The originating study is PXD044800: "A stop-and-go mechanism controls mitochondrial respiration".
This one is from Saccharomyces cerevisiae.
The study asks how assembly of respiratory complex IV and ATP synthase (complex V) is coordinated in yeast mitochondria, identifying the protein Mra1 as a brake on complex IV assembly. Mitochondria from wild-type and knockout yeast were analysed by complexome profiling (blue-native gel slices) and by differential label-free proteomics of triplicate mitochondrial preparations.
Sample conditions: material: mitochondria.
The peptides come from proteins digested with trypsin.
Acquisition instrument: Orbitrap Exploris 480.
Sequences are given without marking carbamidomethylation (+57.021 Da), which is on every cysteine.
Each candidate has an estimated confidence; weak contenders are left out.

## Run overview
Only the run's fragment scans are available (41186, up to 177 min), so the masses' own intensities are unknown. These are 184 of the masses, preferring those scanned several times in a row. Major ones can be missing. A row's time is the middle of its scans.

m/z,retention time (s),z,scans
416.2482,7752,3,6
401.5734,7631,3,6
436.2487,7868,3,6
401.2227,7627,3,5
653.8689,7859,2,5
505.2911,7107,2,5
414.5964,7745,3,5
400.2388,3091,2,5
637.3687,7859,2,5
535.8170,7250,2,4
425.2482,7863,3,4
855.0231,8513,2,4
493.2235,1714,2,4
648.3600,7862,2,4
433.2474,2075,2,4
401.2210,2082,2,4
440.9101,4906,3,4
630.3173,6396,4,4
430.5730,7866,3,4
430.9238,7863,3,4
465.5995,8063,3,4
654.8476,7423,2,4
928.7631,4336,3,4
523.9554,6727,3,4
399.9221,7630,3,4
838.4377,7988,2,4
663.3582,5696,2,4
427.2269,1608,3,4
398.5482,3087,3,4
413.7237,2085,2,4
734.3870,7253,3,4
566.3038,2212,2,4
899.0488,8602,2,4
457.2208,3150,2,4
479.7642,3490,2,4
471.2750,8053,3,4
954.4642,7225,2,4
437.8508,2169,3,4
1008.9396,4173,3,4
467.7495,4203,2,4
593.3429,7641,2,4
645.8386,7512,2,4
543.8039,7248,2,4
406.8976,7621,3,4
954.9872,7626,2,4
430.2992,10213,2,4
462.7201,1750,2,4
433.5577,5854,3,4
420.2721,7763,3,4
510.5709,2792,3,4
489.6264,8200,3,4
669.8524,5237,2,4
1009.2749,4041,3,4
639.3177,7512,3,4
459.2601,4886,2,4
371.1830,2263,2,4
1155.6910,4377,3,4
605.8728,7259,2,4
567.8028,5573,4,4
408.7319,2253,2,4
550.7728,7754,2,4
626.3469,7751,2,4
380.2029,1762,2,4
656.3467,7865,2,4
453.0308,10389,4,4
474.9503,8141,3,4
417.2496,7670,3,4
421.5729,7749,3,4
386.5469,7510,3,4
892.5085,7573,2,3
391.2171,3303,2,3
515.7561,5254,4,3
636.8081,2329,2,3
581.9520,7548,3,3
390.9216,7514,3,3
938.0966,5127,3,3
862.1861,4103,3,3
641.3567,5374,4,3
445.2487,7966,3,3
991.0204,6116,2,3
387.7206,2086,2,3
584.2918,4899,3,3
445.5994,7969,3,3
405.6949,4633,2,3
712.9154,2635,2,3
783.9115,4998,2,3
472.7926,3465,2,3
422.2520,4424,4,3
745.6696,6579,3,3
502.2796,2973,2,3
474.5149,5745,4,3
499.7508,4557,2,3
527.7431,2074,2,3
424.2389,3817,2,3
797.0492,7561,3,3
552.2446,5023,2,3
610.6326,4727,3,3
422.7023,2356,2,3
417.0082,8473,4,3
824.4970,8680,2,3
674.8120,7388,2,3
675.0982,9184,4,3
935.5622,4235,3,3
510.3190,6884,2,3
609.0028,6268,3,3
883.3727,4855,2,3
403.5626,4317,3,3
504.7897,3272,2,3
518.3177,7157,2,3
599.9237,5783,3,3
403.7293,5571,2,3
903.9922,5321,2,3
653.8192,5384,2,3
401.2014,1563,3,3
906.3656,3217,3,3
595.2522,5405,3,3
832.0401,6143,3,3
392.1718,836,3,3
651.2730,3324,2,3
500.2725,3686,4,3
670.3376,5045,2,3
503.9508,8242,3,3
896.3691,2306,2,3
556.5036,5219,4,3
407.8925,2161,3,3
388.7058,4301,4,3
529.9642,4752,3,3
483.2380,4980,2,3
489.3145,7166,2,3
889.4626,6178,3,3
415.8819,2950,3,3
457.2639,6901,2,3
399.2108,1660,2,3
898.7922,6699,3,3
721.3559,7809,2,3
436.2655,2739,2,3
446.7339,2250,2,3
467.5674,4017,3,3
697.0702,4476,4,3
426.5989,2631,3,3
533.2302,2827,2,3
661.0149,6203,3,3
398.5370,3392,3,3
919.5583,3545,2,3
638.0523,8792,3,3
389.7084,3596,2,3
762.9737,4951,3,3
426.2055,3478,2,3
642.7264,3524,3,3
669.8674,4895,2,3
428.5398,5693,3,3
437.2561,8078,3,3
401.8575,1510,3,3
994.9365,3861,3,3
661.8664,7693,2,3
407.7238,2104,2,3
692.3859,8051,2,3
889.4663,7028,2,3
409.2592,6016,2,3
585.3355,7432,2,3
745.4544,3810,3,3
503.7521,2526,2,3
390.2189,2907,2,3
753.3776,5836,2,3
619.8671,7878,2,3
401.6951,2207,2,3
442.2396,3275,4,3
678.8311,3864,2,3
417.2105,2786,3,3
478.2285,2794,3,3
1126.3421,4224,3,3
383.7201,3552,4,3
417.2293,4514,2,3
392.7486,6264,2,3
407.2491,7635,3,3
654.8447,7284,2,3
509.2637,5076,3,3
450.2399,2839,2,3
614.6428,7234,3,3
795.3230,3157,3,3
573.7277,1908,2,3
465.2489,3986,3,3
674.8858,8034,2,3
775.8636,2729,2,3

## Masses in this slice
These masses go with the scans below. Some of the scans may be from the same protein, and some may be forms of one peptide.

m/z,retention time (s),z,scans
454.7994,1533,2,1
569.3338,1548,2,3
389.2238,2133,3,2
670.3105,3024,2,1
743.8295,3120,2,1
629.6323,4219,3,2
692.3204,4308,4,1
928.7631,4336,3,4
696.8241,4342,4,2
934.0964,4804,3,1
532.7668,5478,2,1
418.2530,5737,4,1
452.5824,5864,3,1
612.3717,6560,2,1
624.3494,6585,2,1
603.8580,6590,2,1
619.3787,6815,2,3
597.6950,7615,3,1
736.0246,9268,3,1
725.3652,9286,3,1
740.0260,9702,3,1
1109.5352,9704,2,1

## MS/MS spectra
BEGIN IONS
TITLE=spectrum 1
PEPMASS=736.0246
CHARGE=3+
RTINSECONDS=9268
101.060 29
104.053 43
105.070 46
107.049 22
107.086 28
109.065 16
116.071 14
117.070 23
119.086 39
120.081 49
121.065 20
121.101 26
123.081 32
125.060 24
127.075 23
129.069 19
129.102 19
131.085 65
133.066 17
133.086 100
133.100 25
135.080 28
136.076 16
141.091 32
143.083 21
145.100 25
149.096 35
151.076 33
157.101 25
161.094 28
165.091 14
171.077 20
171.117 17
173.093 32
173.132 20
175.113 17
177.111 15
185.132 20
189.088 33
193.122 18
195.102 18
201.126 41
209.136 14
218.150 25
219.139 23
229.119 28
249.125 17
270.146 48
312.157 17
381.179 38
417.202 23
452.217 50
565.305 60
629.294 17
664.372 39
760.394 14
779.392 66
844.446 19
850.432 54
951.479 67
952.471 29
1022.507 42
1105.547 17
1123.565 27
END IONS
Putative peptide: STVETFISSMTATADVLAM[+31.9898]AK (0.90)
Labelled peaks: 951.479 (y9), 779.392 (y7), 565.305 (y5), 850.432 (y8), 452.217 (y4), 120.081 (immonium F), 270.146 (b3-H2O), 104.053 (immonium M), 1022.507 (y10), 201.126 (y2-NH3), 664.372 (y6), 381.179 (y3), 189.088 (b2), 173.093 (int. TA), 952.471 (b9), 229.119 (int. VE), 161.094 (a2), 1123.565 (y11), 218.150 (y2), 417.202 (b4), 171.077 (b2-H2O), 129.102 (y1-H2O), 1105.547 (y11-H2O), 249.125 (int. TF), 760.394 (b7-H2O)

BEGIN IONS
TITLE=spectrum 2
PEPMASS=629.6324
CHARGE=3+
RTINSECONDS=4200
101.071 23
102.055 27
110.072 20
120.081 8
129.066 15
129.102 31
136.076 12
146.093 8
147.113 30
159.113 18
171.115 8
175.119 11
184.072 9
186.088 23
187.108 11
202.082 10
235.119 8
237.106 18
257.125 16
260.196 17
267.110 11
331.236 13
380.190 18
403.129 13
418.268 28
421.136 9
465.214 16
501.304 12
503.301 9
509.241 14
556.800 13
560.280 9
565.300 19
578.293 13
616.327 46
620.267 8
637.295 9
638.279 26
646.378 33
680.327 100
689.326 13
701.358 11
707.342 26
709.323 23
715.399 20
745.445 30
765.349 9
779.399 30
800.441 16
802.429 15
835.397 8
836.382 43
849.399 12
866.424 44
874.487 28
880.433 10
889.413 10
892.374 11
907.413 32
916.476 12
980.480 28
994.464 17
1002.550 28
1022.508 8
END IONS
Putative peptide: TPHEIQ[+0.9840]EANSVDM[+15.9949]SALK (0.99)
Labelled peaks: 680.327 (y6), 616.327 (y6-CH4SO), 866.424 (y8), 836.382 (b7), 907.413 (b8), 129.102 (y1-H2O), 147.113 (y1), 779.399 (y7), 980.480 (y9), 418.268 (y4), 102.055 (immonium E), 707.342 (b6), 186.088 (int. AN), 715.399 (y7-CH4SO), 110.072 (immonium H), 565.300 (y5), 159.113 (int. SV-CO), 260.196 (y2), 465.214 (b4), 802.429 (y8-CH4SO), 509.241 (int. HEIQ[+0.9840]), 331.236 (y3), 578.293 (b5), 689.326 (b6-H2O), 916.476 (y9-CH4SO), 849.399 (y8-NH3), 501.304 (y5-CH4SO), 267.110 (int. HE), 187.108 (int. SV), 889.413 (b8-H2O), 202.082 (int. NS), 560.280 (b5-H2O), 184.072 (int. NS-H2O), 235.119 (int. PH), 171.115 (a2)

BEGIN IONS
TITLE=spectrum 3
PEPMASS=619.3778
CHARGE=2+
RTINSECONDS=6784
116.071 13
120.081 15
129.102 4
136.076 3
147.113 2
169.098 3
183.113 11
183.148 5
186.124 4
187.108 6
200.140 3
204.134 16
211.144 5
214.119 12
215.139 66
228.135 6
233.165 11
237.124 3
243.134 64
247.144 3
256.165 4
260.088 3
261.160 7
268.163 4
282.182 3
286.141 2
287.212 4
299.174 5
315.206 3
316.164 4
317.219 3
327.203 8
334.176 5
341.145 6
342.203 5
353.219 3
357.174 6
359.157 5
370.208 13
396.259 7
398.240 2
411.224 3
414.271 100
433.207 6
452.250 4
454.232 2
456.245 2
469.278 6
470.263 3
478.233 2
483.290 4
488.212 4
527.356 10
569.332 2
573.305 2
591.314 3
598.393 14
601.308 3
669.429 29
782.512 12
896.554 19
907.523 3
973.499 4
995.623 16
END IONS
Putative peptide: VE[+14.0157]VNLAAIPLGK (0.90)
Labelled peaks: 414.271 (y4), 215.139 (a2), 243.134 (b2), 669.429 (y7), 896.554 (y9), 204.134 (y2), 995.623 (y10), 598.393 (y6), 370.208 (int. NLAA), 214.119 (int. VN), 782.512 (y8), 527.356 (y5), 327.203 (int. VNL), 396.259 (y4-H2O), 228.135 (int. NL), 357.174 (int. E[+14.0157]VN), 187.108 (y2-NH3), 183.148 (int. IP-CO), 211.144 (int. IP), 342.203 (b3), 129.102 (y1-H2O), 186.124 (y2-H2O), 268.163 (int. PLG), 256.165 (int. LAA), 282.182 (int. AIP), 470.263 (int. E[+14.0157]VNL), 353.219 (int. AAIP), 317.219 (y3), 200.140 (int. NL-CO), 569.332 (b5), 398.240 (int. VNLA), 147.113 (y1), 456.245 (b4)

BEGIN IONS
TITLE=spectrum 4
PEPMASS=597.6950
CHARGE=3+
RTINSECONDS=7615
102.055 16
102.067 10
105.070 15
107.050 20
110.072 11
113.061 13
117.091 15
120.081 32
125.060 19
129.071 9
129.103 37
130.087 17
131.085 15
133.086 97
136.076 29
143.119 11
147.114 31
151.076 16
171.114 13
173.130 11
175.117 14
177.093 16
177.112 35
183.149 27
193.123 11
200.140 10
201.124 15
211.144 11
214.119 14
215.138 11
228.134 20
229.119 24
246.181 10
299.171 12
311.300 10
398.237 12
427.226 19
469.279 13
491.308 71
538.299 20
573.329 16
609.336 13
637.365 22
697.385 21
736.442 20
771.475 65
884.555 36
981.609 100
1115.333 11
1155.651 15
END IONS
Putative peptide: VEVNLAAIPLGK[+27.9949]NVVVK (0.85); else something else (0.15)
Labelled peaks: 981.609 (y9), 491.308 (y9^2), 771.475 (y7), 129.103 (y1-H2O), 884.555 (y8), 147.114 (y1), 229.119 (b2), 637.365 (int. PLGK[+27.9949]NV), 697.385 (b7), 538.299 (int. PLGK[+27.9949]N), 130.087 (y1-NH3), 102.055 (immonium E), 201.124 (a2), 469.279 (int. K[+27.9949]NVV), 609.336 (b6-NH3), 398.237 (int. VNLA), 299.171 (int. NLA), 173.130 (y3^2), 246.181 (y2)

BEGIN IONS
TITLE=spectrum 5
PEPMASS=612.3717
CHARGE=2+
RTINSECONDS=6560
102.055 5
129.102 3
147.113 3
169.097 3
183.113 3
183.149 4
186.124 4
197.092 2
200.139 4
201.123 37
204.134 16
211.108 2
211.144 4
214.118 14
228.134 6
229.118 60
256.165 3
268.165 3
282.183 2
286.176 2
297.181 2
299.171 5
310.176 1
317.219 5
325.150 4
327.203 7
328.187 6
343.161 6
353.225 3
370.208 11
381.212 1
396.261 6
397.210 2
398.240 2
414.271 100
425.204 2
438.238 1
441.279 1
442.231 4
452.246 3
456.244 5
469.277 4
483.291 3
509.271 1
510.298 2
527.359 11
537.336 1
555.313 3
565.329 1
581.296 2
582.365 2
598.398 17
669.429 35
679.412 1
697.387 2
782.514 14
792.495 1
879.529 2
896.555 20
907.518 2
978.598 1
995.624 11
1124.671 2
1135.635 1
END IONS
Relative to scan 3, this peptide measures about 14.01 Da lighter. Recurring here: that scan's y3, y4, y5, y6, y7, y8, y9 and y10. Shifted by that mass: that scan's b2 to 229.118, b3 to 328.187, b4 to 442.231, b5 to 555.313.
Putative peptide: VEVNLAAIPLGK (0.99)
Labelled peaks: 414.271 (y4), 229.118 (b2), 201.123 (a2), 669.429 (y7), 896.555 (y9), 598.398 (y6), 204.134 (y2), 782.514 (y8), 214.118 (int. VN), 527.359 (y5), 370.208 (int. NLAA), 995.624 (y10), 327.203 (int. VNL), 343.161 (int. EVN), 396.261 (y4-H2O), 328.187 (b3), 228.134 (int. NL), 317.219 (y3), 299.171 (int. NLA), 102.055 (immonium E), 456.244 (int. EVNL), 211.144 (int. IP), 325.150 (int. EVN-H2O), 200.139 (int. NL-CO), 186.124 (y2-H2O), 442.231 (b4), 183.149 (int. IP-CO), 129.102 (y1-H2O), 268.165 (int. PLG), 555.313 (b5), 147.113 (y1), 256.165 (int. LAA), 398.240 (int. VNLA), 282.183 (int. AIP), 907.518 (b9), 1124.671 (y11), 211.108 (b2-H2O), 425.204 (b4-NH3), 697.387 (b7), 879.529 (y9-NH3), 978.598 (y10-NH3), 310.176 (b3-H2O)

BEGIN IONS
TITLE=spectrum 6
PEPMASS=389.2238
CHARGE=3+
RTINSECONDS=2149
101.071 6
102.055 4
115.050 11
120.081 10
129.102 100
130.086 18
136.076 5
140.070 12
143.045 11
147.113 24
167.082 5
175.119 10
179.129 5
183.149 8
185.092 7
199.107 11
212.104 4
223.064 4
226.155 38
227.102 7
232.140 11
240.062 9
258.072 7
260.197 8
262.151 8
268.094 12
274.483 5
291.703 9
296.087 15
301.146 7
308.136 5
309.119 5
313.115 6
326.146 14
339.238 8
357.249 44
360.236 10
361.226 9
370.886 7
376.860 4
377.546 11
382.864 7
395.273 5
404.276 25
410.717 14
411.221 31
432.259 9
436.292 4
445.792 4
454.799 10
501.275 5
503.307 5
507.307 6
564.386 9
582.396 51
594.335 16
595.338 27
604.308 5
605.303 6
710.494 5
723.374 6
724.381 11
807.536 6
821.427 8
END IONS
Putative peptide: [+27.9949]-NDTPKPKPLK (0.85); else something else (0.15)
Labelled peaks: 129.102 (y1-H2O), 582.396 (y5), 357.249 (y3), 404.276 (y7^2), 147.113 (y1), 130.086 (y1-NH3), 143.045 (b1), 115.050 (a1), 454.799 (y8^2), 291.703 (y5^2), 240.062 (b2-H2O), 260.197 (y2), 339.238 (y3-H2O), 258.072 (b2), 807.536 (y7), 503.307 (y9-H2O^2), 501.275 (b9-H2O^2), 179.129 (y3^2), 710.494 (y6), 436.292 (int. PKPL), 445.792 (y8-H2O^2)

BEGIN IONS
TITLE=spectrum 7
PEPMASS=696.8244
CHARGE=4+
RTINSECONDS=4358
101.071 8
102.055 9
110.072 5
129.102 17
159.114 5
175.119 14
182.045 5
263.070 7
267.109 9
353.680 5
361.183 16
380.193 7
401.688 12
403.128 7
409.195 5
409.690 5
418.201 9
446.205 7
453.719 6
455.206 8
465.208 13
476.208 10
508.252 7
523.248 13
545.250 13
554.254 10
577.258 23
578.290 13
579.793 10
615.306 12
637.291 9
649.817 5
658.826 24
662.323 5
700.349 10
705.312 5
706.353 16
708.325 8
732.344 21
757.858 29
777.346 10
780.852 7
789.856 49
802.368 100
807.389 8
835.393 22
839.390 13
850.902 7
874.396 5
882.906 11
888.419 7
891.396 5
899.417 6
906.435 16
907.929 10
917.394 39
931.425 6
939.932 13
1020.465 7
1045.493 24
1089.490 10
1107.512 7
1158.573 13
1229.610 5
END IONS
Putative peptide: TPHEIQEANSVDM[+15.9949]SALKDPQTDADR (0.99)
Labelled peaks: 802.368 (y7), 789.856 (y14^2), 917.394 (y8), 757.858 (y14-CH4SO^2), 1045.493 (y9), 658.826 (y12^2), 577.258 (y5), 835.393 (b7), 732.344 (y13^2), 906.435 (b8), 706.353 (b6), 361.183 (y3), 175.119 (y1), 545.250 (b10-H2O^2), 939.932 (y17^2), 523.248 (y9^2), 839.390 (y15^2), 1158.573 (y10), 578.290 (b5), 465.208 (b4), 615.306 (y11^2), 401.688 (y7^2), 882.906 (y16^2), 579.793 (y10^2), 907.929 (y17-CH4SO^2), 554.254 (b10^2), 700.349 (y13-CH4SO^2), 1089.490 (b10-H2O), 476.208 (y4), 102.055 (immonium E), 267.109 (int. HE), 418.201 (b7^2), 807.389 (y15-CH4SO^2), 101.071 (immonium Q), 1020.465 (b9), 1107.512 (b10), 508.252 (int. HEIQ), 263.070 (int. DM[+15.9949]), 380.193 (int. HEI), 780.852 (y14-H2O^2), 888.419 (b8-H2O), 850.902 (y16-CH4SO^2), 453.719 (b8^2), 931.425 (y17-NH3^2), 705.312 (y6), 649.817 (y12-H2O^2), 409.195 (b7-H2O^2), 409.690 (b7-NH3^2), 874.396 (y16-NH3^2), 353.680 (b6^2), 1229.610 (y11), 110.072 (immonium H)

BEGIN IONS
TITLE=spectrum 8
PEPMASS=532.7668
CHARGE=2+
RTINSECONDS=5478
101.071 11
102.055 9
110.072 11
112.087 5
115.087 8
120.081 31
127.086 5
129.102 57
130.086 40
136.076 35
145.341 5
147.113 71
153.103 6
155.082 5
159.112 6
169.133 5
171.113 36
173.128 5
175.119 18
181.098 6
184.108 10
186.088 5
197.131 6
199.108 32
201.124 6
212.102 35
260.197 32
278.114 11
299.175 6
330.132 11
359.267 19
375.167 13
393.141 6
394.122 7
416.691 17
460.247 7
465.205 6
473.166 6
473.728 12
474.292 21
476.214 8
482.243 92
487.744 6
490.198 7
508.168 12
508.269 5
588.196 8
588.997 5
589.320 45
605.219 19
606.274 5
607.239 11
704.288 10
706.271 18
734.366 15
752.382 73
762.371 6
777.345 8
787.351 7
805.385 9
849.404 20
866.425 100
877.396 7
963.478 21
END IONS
Putative peptide: unidentified

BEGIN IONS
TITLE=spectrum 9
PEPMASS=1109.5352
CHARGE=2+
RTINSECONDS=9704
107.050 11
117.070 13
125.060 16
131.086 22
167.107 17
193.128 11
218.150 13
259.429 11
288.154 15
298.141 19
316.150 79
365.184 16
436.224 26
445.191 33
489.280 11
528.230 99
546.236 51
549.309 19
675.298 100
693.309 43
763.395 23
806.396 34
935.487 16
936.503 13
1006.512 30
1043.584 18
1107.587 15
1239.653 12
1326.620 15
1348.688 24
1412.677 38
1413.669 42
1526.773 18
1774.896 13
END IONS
Putative peptide: [+27.9949]-STVETFISSMTATADVLAM[+15.9949]AK (0.90)
Labelled peaks: 675.298 (b6-H2O), 528.230 (b5-H2O), 316.150 (b3), 546.236 (b5), 693.309 (b6), 1413.669 (y14 isotope), 1412.677 (y14), 806.396 (b7), 445.191 (b4), 1006.512 (y10), 436.224 (y4), 763.395 (y7), 549.309 (y5), 298.141 (b3-H2O), 935.487 (y9), 365.184 (y3), 1107.587 (y11), 288.154 (a3), 218.150 (y2)

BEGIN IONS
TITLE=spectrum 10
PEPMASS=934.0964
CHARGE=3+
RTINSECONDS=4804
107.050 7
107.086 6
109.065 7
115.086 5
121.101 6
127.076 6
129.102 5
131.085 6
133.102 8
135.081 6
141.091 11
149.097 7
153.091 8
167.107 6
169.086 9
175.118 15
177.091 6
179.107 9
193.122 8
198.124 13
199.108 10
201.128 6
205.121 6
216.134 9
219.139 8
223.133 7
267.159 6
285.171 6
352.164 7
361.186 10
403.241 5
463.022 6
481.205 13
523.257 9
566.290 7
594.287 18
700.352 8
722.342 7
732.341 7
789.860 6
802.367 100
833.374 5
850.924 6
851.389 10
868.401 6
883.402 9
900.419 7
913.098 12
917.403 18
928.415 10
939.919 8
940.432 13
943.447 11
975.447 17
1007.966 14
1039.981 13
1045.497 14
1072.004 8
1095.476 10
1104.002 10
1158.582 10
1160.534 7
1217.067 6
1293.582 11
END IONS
Compared with scan 7, the neutral mass is about 16.00 Da heavier. The peaks in common include scan 7's y7, y8, y9, y9^2, y10, y13^2, y14^2 and y17^2. Moved by the same mass: scan 7's b4 to 481.205, b5 to 594.287, b6 to 722.342, b7 to 851.389.
Putative peptide: TPH[+15.9949]EIQEANSVDM[+15.9949]SALKDPQTDADR (0.60); else TP[+15.9949]HEIQEANSVDM[+15.9949]SALKDPQTDADR (0.15); else something else (0.25)
Labelled peaks, assuming the first: 802.367 (y7), 594.287 (b5), 917.403 (y8), 975.447 (y18^2), 175.118 (y1), 1045.497 (y9), 1007.966 (y19-CH4SO^2), 1039.981 (y19^2), 481.205 (b4), 943.447 (y18-CH4SO^2), 851.389 (b7), 1095.476 (y20-NH3^2), 199.108 (b2), 1158.582 (y10), 928.415 (parent-NH3^3), 1104.002 (y20^2), 361.186 (y3), 523.257 (y9^2), 1072.004 (y20-CH4SO^2), 939.919 (y17^2), 732.341 (y13^2), 900.419 (y24^3), 566.290 (a5), 722.342 (b6), 1160.534 (y21^2), 352.164 (b3), 789.860 (y14^2), 833.374 (b7-H2O)

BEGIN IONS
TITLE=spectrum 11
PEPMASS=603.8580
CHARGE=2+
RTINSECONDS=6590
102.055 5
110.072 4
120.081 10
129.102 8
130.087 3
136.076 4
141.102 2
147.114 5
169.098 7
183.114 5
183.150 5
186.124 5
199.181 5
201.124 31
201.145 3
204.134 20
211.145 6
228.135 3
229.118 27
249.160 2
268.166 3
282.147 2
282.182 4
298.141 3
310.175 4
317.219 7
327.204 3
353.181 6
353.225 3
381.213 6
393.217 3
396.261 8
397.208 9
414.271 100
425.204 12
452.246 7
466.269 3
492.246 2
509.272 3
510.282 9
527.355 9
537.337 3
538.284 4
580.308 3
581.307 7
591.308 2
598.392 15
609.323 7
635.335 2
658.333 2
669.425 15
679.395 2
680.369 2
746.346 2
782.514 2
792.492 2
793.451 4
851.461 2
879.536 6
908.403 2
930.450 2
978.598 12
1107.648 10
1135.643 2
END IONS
Relative to scan 5, this peptide measures about 17.03 Da lighter. The peaks in common include that scan's y1, y2, y3, y4, y5, y6, y7 and y8. Shifted by that mass: that scan's b4 to 425.204, b5 to 538.284, b7 to 680.369, y9 to 879.536, y10 to 978.598.
Putative peptide: VEVN[-17.0265]LAAIPLGK (0.75); else something else (0.25)
Labelled peaks: 414.271 (y4), 201.124 (a2), 229.118 (b2), 204.134 (y2), 598.392 (y6), 669.425 (y7), 978.598 (y10), 425.204 (b4), 1107.648 (y11), 527.355 (y5), 397.208 (a4), 396.261 (y4-H2O), 129.102 (y1-H2O), 317.219 (y3), 609.323 (b6), 879.536 (y9), 381.213 (int. VN[-17.0265]LA), 211.145 (int. IP), 353.181 (int. N[-17.0265]LAA), 183.150 (int. IP-CO), 147.114 (y1), 102.055 (immonium E), 186.124 (y2-H2O), 793.451 (b8), 310.175 (b3-H2O), 282.182 (int. AIP), 538.284 (b5), 268.166 (int. PLG), 130.087 (y1-NH3), 282.147 (int. N[-17.0265]LA), 591.308 (b6-H2O), 782.514 (y8), 680.369 (b7)

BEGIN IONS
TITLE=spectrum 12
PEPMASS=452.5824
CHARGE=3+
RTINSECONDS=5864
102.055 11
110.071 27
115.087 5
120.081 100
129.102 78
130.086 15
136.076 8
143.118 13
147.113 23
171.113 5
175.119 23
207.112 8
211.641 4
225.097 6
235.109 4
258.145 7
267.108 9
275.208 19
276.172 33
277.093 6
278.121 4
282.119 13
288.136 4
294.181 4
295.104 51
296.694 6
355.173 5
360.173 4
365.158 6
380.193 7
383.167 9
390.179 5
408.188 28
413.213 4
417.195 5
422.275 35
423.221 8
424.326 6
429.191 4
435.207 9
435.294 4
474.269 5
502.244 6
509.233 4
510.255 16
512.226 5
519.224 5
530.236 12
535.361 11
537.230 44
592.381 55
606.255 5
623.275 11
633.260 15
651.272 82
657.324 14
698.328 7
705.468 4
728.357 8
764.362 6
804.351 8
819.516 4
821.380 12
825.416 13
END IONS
Putative peptide: [+27.9949]-EHLENLGIFKK (0.90)
Labelled peaks: 120.081 (immonium F), 651.272 (b5), 129.102 (y1-H2O), 592.381 (y5), 295.104 (b2), 537.230 (b4), 422.275 (y3), 276.172 (int. FK), 408.188 (b3), 110.071 (immonium H), 147.113 (y1), 275.208 (y2), 130.086 (y1-NH3), 633.260 (b5-H2O), 143.118 (int. LG-CO), 821.380 (b7), 623.275 (a5), 102.055 (immonium E), 535.361 (y4), 267.108 (a2), 804.351 (b7-NH3), 380.193 (a3), 764.362 (b6), 296.694 (y5^2), 277.093 (b2-H2O), 171.113 (int. LG), 390.179 (b3-H2O), 519.224 (b4-H2O), 705.468 (y6), 211.641 (y3^2), 509.233 (a4), 819.516 (y7)

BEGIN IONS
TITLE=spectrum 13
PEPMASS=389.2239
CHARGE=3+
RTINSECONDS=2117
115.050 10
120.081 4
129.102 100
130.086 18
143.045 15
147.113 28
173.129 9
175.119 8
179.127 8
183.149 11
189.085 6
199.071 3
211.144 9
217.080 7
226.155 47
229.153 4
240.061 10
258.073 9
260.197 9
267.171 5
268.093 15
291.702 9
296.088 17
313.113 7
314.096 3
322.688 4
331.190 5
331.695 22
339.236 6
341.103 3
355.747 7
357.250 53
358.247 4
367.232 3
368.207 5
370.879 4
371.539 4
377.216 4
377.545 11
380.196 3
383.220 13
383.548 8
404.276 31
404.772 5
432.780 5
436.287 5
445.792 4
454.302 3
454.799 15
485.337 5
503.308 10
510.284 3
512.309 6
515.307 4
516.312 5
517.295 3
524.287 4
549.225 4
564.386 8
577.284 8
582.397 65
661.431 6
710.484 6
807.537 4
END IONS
Same precursor as scan 6. The peaks in common include that scan's y3, y3^2, y5, y5^2, y6, y7, y7^2 and y8^2.
Putative peptide: [+27.9949]-NDTPKPKPLK (0.85); else something else (0.15)
Labelled peaks: 129.102 (y1-H2O), 582.397 (y5), 357.250 (y3), 226.155 (int. PK), 404.276 (y7^2), 147.113 (y1), 130.086 (y1-NH3), 143.045 (b1), 454.799 (y8^2), 383.220 (parent-H2O^3), 183.149 (int. PL-CO), 240.061 (b2-H2O), 503.308 (y9-H2O^2), 115.050 (a1), 291.702 (y5^2), 211.144 (int. PL), 260.197 (y2), 258.073 (b2), 383.548 (parent-NH3^3), 179.127 (y3^2), 355.747 (y6^2), 217.080 (int. DT), 339.236 (y3-H2O), 710.484 (y6), 189.085 (int. DT-CO), 512.309 (y9^2), 485.337 (y4), 807.537 (y7), 445.792 (y8-H2O^2), 341.103 (b3-H2O), 510.284 (b9^2), 199.071 (int. DT-H2O)

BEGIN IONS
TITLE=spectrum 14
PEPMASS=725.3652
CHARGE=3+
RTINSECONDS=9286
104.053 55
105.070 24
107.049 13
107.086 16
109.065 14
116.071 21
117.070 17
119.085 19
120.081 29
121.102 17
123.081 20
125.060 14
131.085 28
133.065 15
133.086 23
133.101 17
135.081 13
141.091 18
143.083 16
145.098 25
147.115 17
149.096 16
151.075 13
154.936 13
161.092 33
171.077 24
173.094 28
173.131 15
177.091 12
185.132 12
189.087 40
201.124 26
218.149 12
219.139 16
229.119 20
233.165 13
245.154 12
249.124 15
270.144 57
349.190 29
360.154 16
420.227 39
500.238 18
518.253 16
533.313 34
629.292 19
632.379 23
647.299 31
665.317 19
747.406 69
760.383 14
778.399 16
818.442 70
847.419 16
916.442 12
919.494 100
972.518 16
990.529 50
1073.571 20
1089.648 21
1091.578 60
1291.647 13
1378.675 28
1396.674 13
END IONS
Against scan 1, this peptide measures about 31.98 Da lighter. Shared peaks include that scan's b2 and y2. Moved by the same mass: scan 1's y5 to 533.313, y6 to 632.379, y7 to 747.406, y8 to 818.442, y9 to 919.494.
Putative peptide: STVETFISSMTATADVLAMAK (0.99)
Labelled peaks: 919.494 (y9), 818.442 (y8), 747.406 (y7), 1091.578 (y11), 270.144 (b3-H2O), 104.053 (immonium M), 990.529 (y10), 189.087 (b2), 420.227 (y4), 533.313 (y5), 161.092 (a2), 647.299 (b6-H2O), 349.190 (y3), 120.081 (immonium F), 173.094 (int. TA), 1378.675 (y14-H2O), 201.124 (y2-NH3), 145.098 (int. TA-CO), 171.077 (b2-H2O), 632.379 (y6), 1073.571 (y11-H2O), 229.119 (int. VE), 665.317 (b6), 500.238 (b5-H2O), 147.115 (y1), 778.399 (b7), 518.253 (b5), 972.518 (y10-H2O), 847.419 (b8-H2O), 249.124 (int. TF), 760.383 (b7-H2O), 1396.674 (y14), 1291.647 (y13-H2O), 218.149 (y2)

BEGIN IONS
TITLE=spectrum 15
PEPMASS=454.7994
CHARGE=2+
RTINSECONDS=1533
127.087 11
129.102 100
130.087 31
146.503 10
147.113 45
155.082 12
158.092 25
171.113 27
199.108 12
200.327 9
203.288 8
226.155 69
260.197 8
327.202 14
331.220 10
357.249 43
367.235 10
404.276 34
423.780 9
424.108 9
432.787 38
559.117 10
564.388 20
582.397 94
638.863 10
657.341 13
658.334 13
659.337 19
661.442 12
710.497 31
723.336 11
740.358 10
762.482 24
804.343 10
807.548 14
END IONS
Against scan 6, this peptide measures about 257.07 Da lighter. The peaks in common include scan 6's y1, y2, y3, y5, y6, y7 and y7^2.
Putative peptide: TPKPKPLK (0.99)
Labelled peaks: 129.102 (y1-H2O), 582.397 (y5), 226.155 (int. PK), 147.113 (y1), 357.249 (y3), 404.276 (y7^2), 710.497 (y6), 130.087 (y1-NH3), 171.113 (a2), 762.482 (b7), 807.548 (y7), 327.202 (b3), 199.108 (b2), 661.442 (int. PKPKPL), 260.197 (y2)

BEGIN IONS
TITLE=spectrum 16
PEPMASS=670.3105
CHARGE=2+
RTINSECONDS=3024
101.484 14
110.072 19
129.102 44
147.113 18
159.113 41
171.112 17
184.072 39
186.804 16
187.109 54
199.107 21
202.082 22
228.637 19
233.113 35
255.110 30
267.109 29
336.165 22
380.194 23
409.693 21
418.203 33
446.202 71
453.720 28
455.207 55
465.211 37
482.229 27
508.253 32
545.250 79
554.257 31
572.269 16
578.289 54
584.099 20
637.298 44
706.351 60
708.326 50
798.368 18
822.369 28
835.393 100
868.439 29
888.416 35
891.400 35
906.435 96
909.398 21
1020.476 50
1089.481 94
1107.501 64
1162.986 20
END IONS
Against scan 7, the neutral mass is about 1444.66 Da lighter. The peaks in common include that scan's b6, b7, b7^2, b8, b8^2, b9, b10 and b10^2.
Putative peptide: TPHEIQEANSVD (0.99)
Labelled peaks: 835.393 (b7), 906.435 (b8), 1089.481 (b10-H2O), 545.250 (b10-H2O^2), 1107.501 (b10), 706.351 (b6), 578.289 (b5), 187.109 (int. SV), 1020.476 (b9), 159.113 (int. SV-CO), 184.072 (int. NS-H2O), 465.211 (b4), 233.113 (y2), 888.416 (b8-H2O), 418.203 (b7^2), 508.253 (int. HEIQ), 554.257 (b10^2), 267.109 (int. HE), 453.720 (b8^2), 380.194 (int. HEI), 202.082 (int. NS), 336.165 (b3), 199.107 (b2), 409.693 (b7-NH3^2), 110.072 (immonium H), 171.112 (a2)

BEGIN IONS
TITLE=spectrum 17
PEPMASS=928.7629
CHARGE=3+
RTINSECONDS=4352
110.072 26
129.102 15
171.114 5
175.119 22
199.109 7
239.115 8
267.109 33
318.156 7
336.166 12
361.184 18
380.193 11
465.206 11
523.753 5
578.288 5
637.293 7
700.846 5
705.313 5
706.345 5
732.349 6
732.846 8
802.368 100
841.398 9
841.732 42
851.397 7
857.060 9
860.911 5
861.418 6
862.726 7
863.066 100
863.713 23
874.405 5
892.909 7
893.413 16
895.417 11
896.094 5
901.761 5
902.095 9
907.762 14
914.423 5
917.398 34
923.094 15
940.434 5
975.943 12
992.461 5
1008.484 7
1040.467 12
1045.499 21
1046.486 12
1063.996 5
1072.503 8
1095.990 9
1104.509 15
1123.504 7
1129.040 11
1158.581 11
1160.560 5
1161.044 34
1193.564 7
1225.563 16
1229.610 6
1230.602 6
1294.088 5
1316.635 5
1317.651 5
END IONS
Same neutral mass as scan 7, at another charge and at about the same time. Shared peaks include scan 7's y3, y6, y7, y8, y9, y10, y11 and y13^2.
Putative peptide: TPHEIQEANSVDM[+15.9949]SALKDPQTDADR (0.99)
Labelled peaks: 802.368 (y7), 917.398 (y8), 267.109 (int. HE), 110.072 (immonium H), 175.119 (y1), 1045.499 (y9), 361.184 (y3), 1104.509 (b20^2), 923.094 (parent-NH3^3), 1040.467 (b19^2), 336.166 (b3), 380.193 (int. HEI), 1158.581 (y10), 465.206 (b4), 1095.990 (b20-NH3^2), 732.846 (y13^2 isotope), 239.115 (int. HE-CO), 318.156 (b3-H2O), 862.726 (y23^3), 199.109 (b2), 732.349 (y13^2), 1229.610 (y11), 578.288 (b5), 706.345 (b6), 1316.635 (y12), 705.313 (y6), 171.114 (a2), 1160.560 (y21^2), 874.405 (y16-NH3^2)

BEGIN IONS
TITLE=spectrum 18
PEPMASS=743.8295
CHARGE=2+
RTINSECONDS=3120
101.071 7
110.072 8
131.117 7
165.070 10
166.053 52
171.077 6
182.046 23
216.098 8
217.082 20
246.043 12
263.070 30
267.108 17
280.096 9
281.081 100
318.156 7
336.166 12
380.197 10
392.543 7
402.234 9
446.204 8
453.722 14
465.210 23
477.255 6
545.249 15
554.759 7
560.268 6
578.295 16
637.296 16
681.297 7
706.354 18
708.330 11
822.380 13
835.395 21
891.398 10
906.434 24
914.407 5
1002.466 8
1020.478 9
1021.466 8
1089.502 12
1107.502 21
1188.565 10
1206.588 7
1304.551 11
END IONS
Compared with scan 17, the neutral mass is about 1297.62 Da lighter. Shared peaks include scan 17's b3, b4, b5 and b6.
Putative peptide: TPHEIQEANSVDM[+15.9949] (0.99)
Labelled peaks: 281.081 (y2), 166.053 (y1), 263.070 (y2-H2O), 906.434 (b8), 465.210 (b4), 835.395 (b7), 1107.502 (b10), 217.082 (y2-CH4SO), 706.354 (b6), 267.108 (int. HE), 578.295 (b5), 545.249 (b10-H2O^2), 453.722 (b8^2), 336.166 (b3), 1089.502 (b10-H2O), 380.197 (int. HEI), 1188.565 (b11-H2O), 1020.478 (b9), 110.072 (immonium H), 1002.466 (b9-H2O), 318.156 (b3-H2O), 1206.588 (b11), 101.071 (immonium Q)

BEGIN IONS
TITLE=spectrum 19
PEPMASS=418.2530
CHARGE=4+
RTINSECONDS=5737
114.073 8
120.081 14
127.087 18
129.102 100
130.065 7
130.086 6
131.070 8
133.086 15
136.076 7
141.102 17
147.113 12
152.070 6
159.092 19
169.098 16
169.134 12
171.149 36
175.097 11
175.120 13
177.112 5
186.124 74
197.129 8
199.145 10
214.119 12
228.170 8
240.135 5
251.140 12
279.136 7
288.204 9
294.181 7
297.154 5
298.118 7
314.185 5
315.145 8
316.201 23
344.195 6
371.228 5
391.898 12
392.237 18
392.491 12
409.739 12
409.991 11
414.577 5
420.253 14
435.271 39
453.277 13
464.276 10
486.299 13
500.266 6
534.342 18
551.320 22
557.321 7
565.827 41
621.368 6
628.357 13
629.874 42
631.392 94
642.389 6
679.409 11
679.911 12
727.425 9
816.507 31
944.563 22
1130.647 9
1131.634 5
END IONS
Putative peptide: NVVVKWQGKPVFIR (0.99)
Labelled peaks: 631.392 (y5), 186.124 (a2), 629.874 (y10^2), 565.827 (y9^2), 435.271 (y3), 171.149 (int. VV-CO), 816.507 (y7), 316.201 (y5^2), 944.563 (y8), 159.092 (immonium W), 534.342 (y4), 420.253 (y10^3), 120.081 (immonium F), 453.277 (y11^3), 175.120 (y1), 486.299 (y12^3), 214.119 (b2), 679.911 (y11^2 isotope), 169.134 (int. PV-CO), 679.409 (y11^2), 464.276 (y8-NH3^2), 199.145 (int. VV), 288.204 (y2), 1130.647 (y9), 228.170 (int. VK), 315.145 (int. WQ), 197.129 (int. PV), 344.195 (int. PVF), 621.368 (y10-NH3^2), 500.266 (int. KWQG), 314.185 (int. QGK)

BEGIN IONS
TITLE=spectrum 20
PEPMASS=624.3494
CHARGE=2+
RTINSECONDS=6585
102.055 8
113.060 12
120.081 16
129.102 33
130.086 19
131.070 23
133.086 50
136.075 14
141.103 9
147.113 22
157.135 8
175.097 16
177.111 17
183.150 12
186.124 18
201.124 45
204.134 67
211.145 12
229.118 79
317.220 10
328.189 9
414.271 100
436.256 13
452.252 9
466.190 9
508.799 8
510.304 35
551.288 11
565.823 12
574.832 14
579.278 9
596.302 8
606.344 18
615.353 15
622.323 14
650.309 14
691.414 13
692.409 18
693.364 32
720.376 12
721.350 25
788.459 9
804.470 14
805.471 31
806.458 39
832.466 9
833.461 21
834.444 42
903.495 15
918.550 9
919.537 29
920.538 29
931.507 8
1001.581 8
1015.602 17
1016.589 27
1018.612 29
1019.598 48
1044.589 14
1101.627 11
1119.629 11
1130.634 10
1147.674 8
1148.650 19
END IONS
Putative peptide: unidentified

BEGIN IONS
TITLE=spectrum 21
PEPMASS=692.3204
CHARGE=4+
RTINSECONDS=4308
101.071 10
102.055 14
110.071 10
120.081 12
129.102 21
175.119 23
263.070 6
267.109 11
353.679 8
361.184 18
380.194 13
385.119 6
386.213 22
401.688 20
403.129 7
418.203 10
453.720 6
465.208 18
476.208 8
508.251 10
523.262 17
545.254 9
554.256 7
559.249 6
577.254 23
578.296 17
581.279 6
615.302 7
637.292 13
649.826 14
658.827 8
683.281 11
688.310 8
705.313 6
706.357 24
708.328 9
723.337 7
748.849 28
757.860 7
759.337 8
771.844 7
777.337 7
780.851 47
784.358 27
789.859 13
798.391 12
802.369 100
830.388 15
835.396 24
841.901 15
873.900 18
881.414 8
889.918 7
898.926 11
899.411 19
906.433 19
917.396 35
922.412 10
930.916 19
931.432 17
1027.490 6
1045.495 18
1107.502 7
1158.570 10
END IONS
Putative peptide: no reliable match

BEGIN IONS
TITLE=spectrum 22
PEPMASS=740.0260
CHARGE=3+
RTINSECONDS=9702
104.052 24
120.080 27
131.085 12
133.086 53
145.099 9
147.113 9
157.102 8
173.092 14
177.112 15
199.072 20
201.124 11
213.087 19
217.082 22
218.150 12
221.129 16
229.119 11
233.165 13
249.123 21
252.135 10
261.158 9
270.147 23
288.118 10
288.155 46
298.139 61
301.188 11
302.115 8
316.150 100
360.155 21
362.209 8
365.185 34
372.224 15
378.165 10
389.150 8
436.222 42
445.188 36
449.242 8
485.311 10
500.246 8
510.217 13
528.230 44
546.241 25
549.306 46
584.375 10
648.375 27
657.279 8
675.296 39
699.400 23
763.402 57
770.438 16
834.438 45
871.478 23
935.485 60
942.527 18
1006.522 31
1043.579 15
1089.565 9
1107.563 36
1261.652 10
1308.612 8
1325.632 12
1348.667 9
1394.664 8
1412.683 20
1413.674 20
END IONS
The same neutral mass as scan 9, at another charge and at about the same time. Shared peaks include that scan's y3, y4, y5, y7, y9, y10, y11 and y14.
Putative peptide: [+27.9949]-STVETFISSMTATADVLAM[+15.9949]AK (0.85); else something else (0.15)
Labelled peaks: 316.150 (b3), 298.139 (b3-H2O), 935.485 (y9), 763.402 (y7), 549.306 (y5), 288.155 (a3), 834.438 (y8), 528.230 (b5-H2O), 436.222 (y4), 675.296 (b6-H2O), 445.188 (b4), 1107.563 (y11), 365.185 (y3), 1006.522 (y10), 120.080 (immonium F), 648.375 (y6), 546.241 (b5), 104.052 (immonium M), 699.400 (y7-CH4SO), 217.082 (b2), 360.155 (int. ETF-H2O), 249.123 (int. TF), 1413.674 (y14 isotope), 1412.683 (y14), 199.072 (b2-H2O), 942.527 (y10-CH4SO), 221.129 (int. TF-CO), 770.438 (y8-CH4SO), 1043.579 (y11-CH4SO), 372.224 (y4-CH4SO), 173.092 (int. TA), 233.165 (int. FI-CO), 218.150 (y2), 1325.632 (y13), 229.119 (int. VE), 201.124 (y2-NH3), 301.188 (y3-CH4SO), 378.165 (int. ETF), 485.311 (y5-CH4SO), 584.375 (y6-CH4SO), 1261.652 (y13-CH4SO), 288.118 (int. TAD), 1089.565 (y11-H2O), 261.158 (int. FI), 147.113 (y1), 362.209 (int. TFI), 1394.664 (y14-H2O), 449.242 (int. TFIS), 1308.612 (y13-NH3)

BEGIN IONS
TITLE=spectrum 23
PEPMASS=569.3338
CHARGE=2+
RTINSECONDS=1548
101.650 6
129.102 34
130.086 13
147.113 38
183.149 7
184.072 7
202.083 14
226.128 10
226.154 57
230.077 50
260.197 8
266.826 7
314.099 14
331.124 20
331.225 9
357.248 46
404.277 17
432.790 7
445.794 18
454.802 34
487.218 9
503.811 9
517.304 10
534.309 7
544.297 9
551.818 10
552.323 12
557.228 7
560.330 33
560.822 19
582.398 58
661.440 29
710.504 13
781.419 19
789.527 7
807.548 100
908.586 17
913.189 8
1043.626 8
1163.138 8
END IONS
Compared with scan 6, the neutral mass is about 28.00 Da lighter. Recurring here: scan 6's y1, y2, y3, y5, y7, y7^2 and y8^2. Shifted by that mass: that scan's b2 to 230.077.
Putative peptide: NDTPKPKPLK (0.99)
Labelled peaks: 807.548 (y7), 582.398 (y5), 226.154 (int. PK), 230.077 (b2), 357.248 (y3), 147.113 (y1), 129.102 (y1-H2O), 454.802 (y8^2), 560.330 (parent-H2O^2), 661.440 (int. PKPKPL), 331.124 (b3), 560.822 (parent-NH3^2), 781.419 (b7), 445.794 (y8-H2O^2), 908.586 (y8), 404.277 (y7^2), 202.083 (a2), 314.099 (b3-NH3), 130.086 (y1-NH3), 260.197 (y2)

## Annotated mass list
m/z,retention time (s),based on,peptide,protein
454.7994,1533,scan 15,TPKPKPLK,SFC1
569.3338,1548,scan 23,NDTPKPKPLK,SFC1
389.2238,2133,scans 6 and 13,[+27.9949]-NDTPKPKPLK,SFC1
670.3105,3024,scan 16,TPHEIQEANSVD,RIP1
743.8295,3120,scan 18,TPHEIQEANSVDM[+15.9949],RIP1
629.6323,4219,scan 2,TPHEIQ[+0.9840]EANSVDM[+15.9949]SALK,RIP1
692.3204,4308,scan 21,no label,-
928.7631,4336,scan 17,TPHEIQEANSVDM[+15.9949]SALKDPQTDADR,RIP1
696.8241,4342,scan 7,TPHEIQEANSVDM[+15.9949]SALKDPQTDADR,RIP1
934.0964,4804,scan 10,TPH[+15.9949]EIQEANSVDM[+15.9949]SALKDPQTDADR (uncertain),"RIP1, if the peptide is right"
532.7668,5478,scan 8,no label,-
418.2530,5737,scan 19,NVVVKWQGKPVFIR,RIP1
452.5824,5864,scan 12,[+27.9949]-EHLENLGIFKK,SFC1
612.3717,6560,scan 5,VEVNLAAIPLGK,RIP1
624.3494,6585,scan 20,no label,-
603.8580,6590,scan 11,VEVN[-17.0265]LAAIPLGK (uncertain),"RIP1, if the peptide is right"
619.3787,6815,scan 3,VE[+14.0157]VNLAAIPLGK,RIP1
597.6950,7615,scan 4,VEVNLAAIPLGK[+27.9949]NVVVK,RIP1
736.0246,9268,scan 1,STVETFISSMTATADVLAM[+31.9898]AK,RIP1
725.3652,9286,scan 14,STVETFISSMTATADVLAMAK,RIP1
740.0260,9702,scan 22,[+27.9949]-STVETFISSMTATADVLAM[+15.9949]AK,RIP1
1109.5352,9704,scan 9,[+27.9949]-STVETFISSMTATADVLAM[+15.9949]AK,RIP1

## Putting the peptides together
- Scans 1, 2, 3, 4, 5, 7, 9, 14, 16, 17, 18, 19 and 22: 8 peptides of Cytochrome b-c1 complex subunit Rieske, mitochondrial (RIP1, P08067). These scans cover residues 73-119 and 122-146 of its 215 residues. Scans 10 and 11 may belong here too.
- Scans 6, 12, 13, 15 and 23: 3 peptides of Succinate/fumarate mitochondrial transporter (SFC1, P33303). These scans cover residues 302-322 of its 322 residues.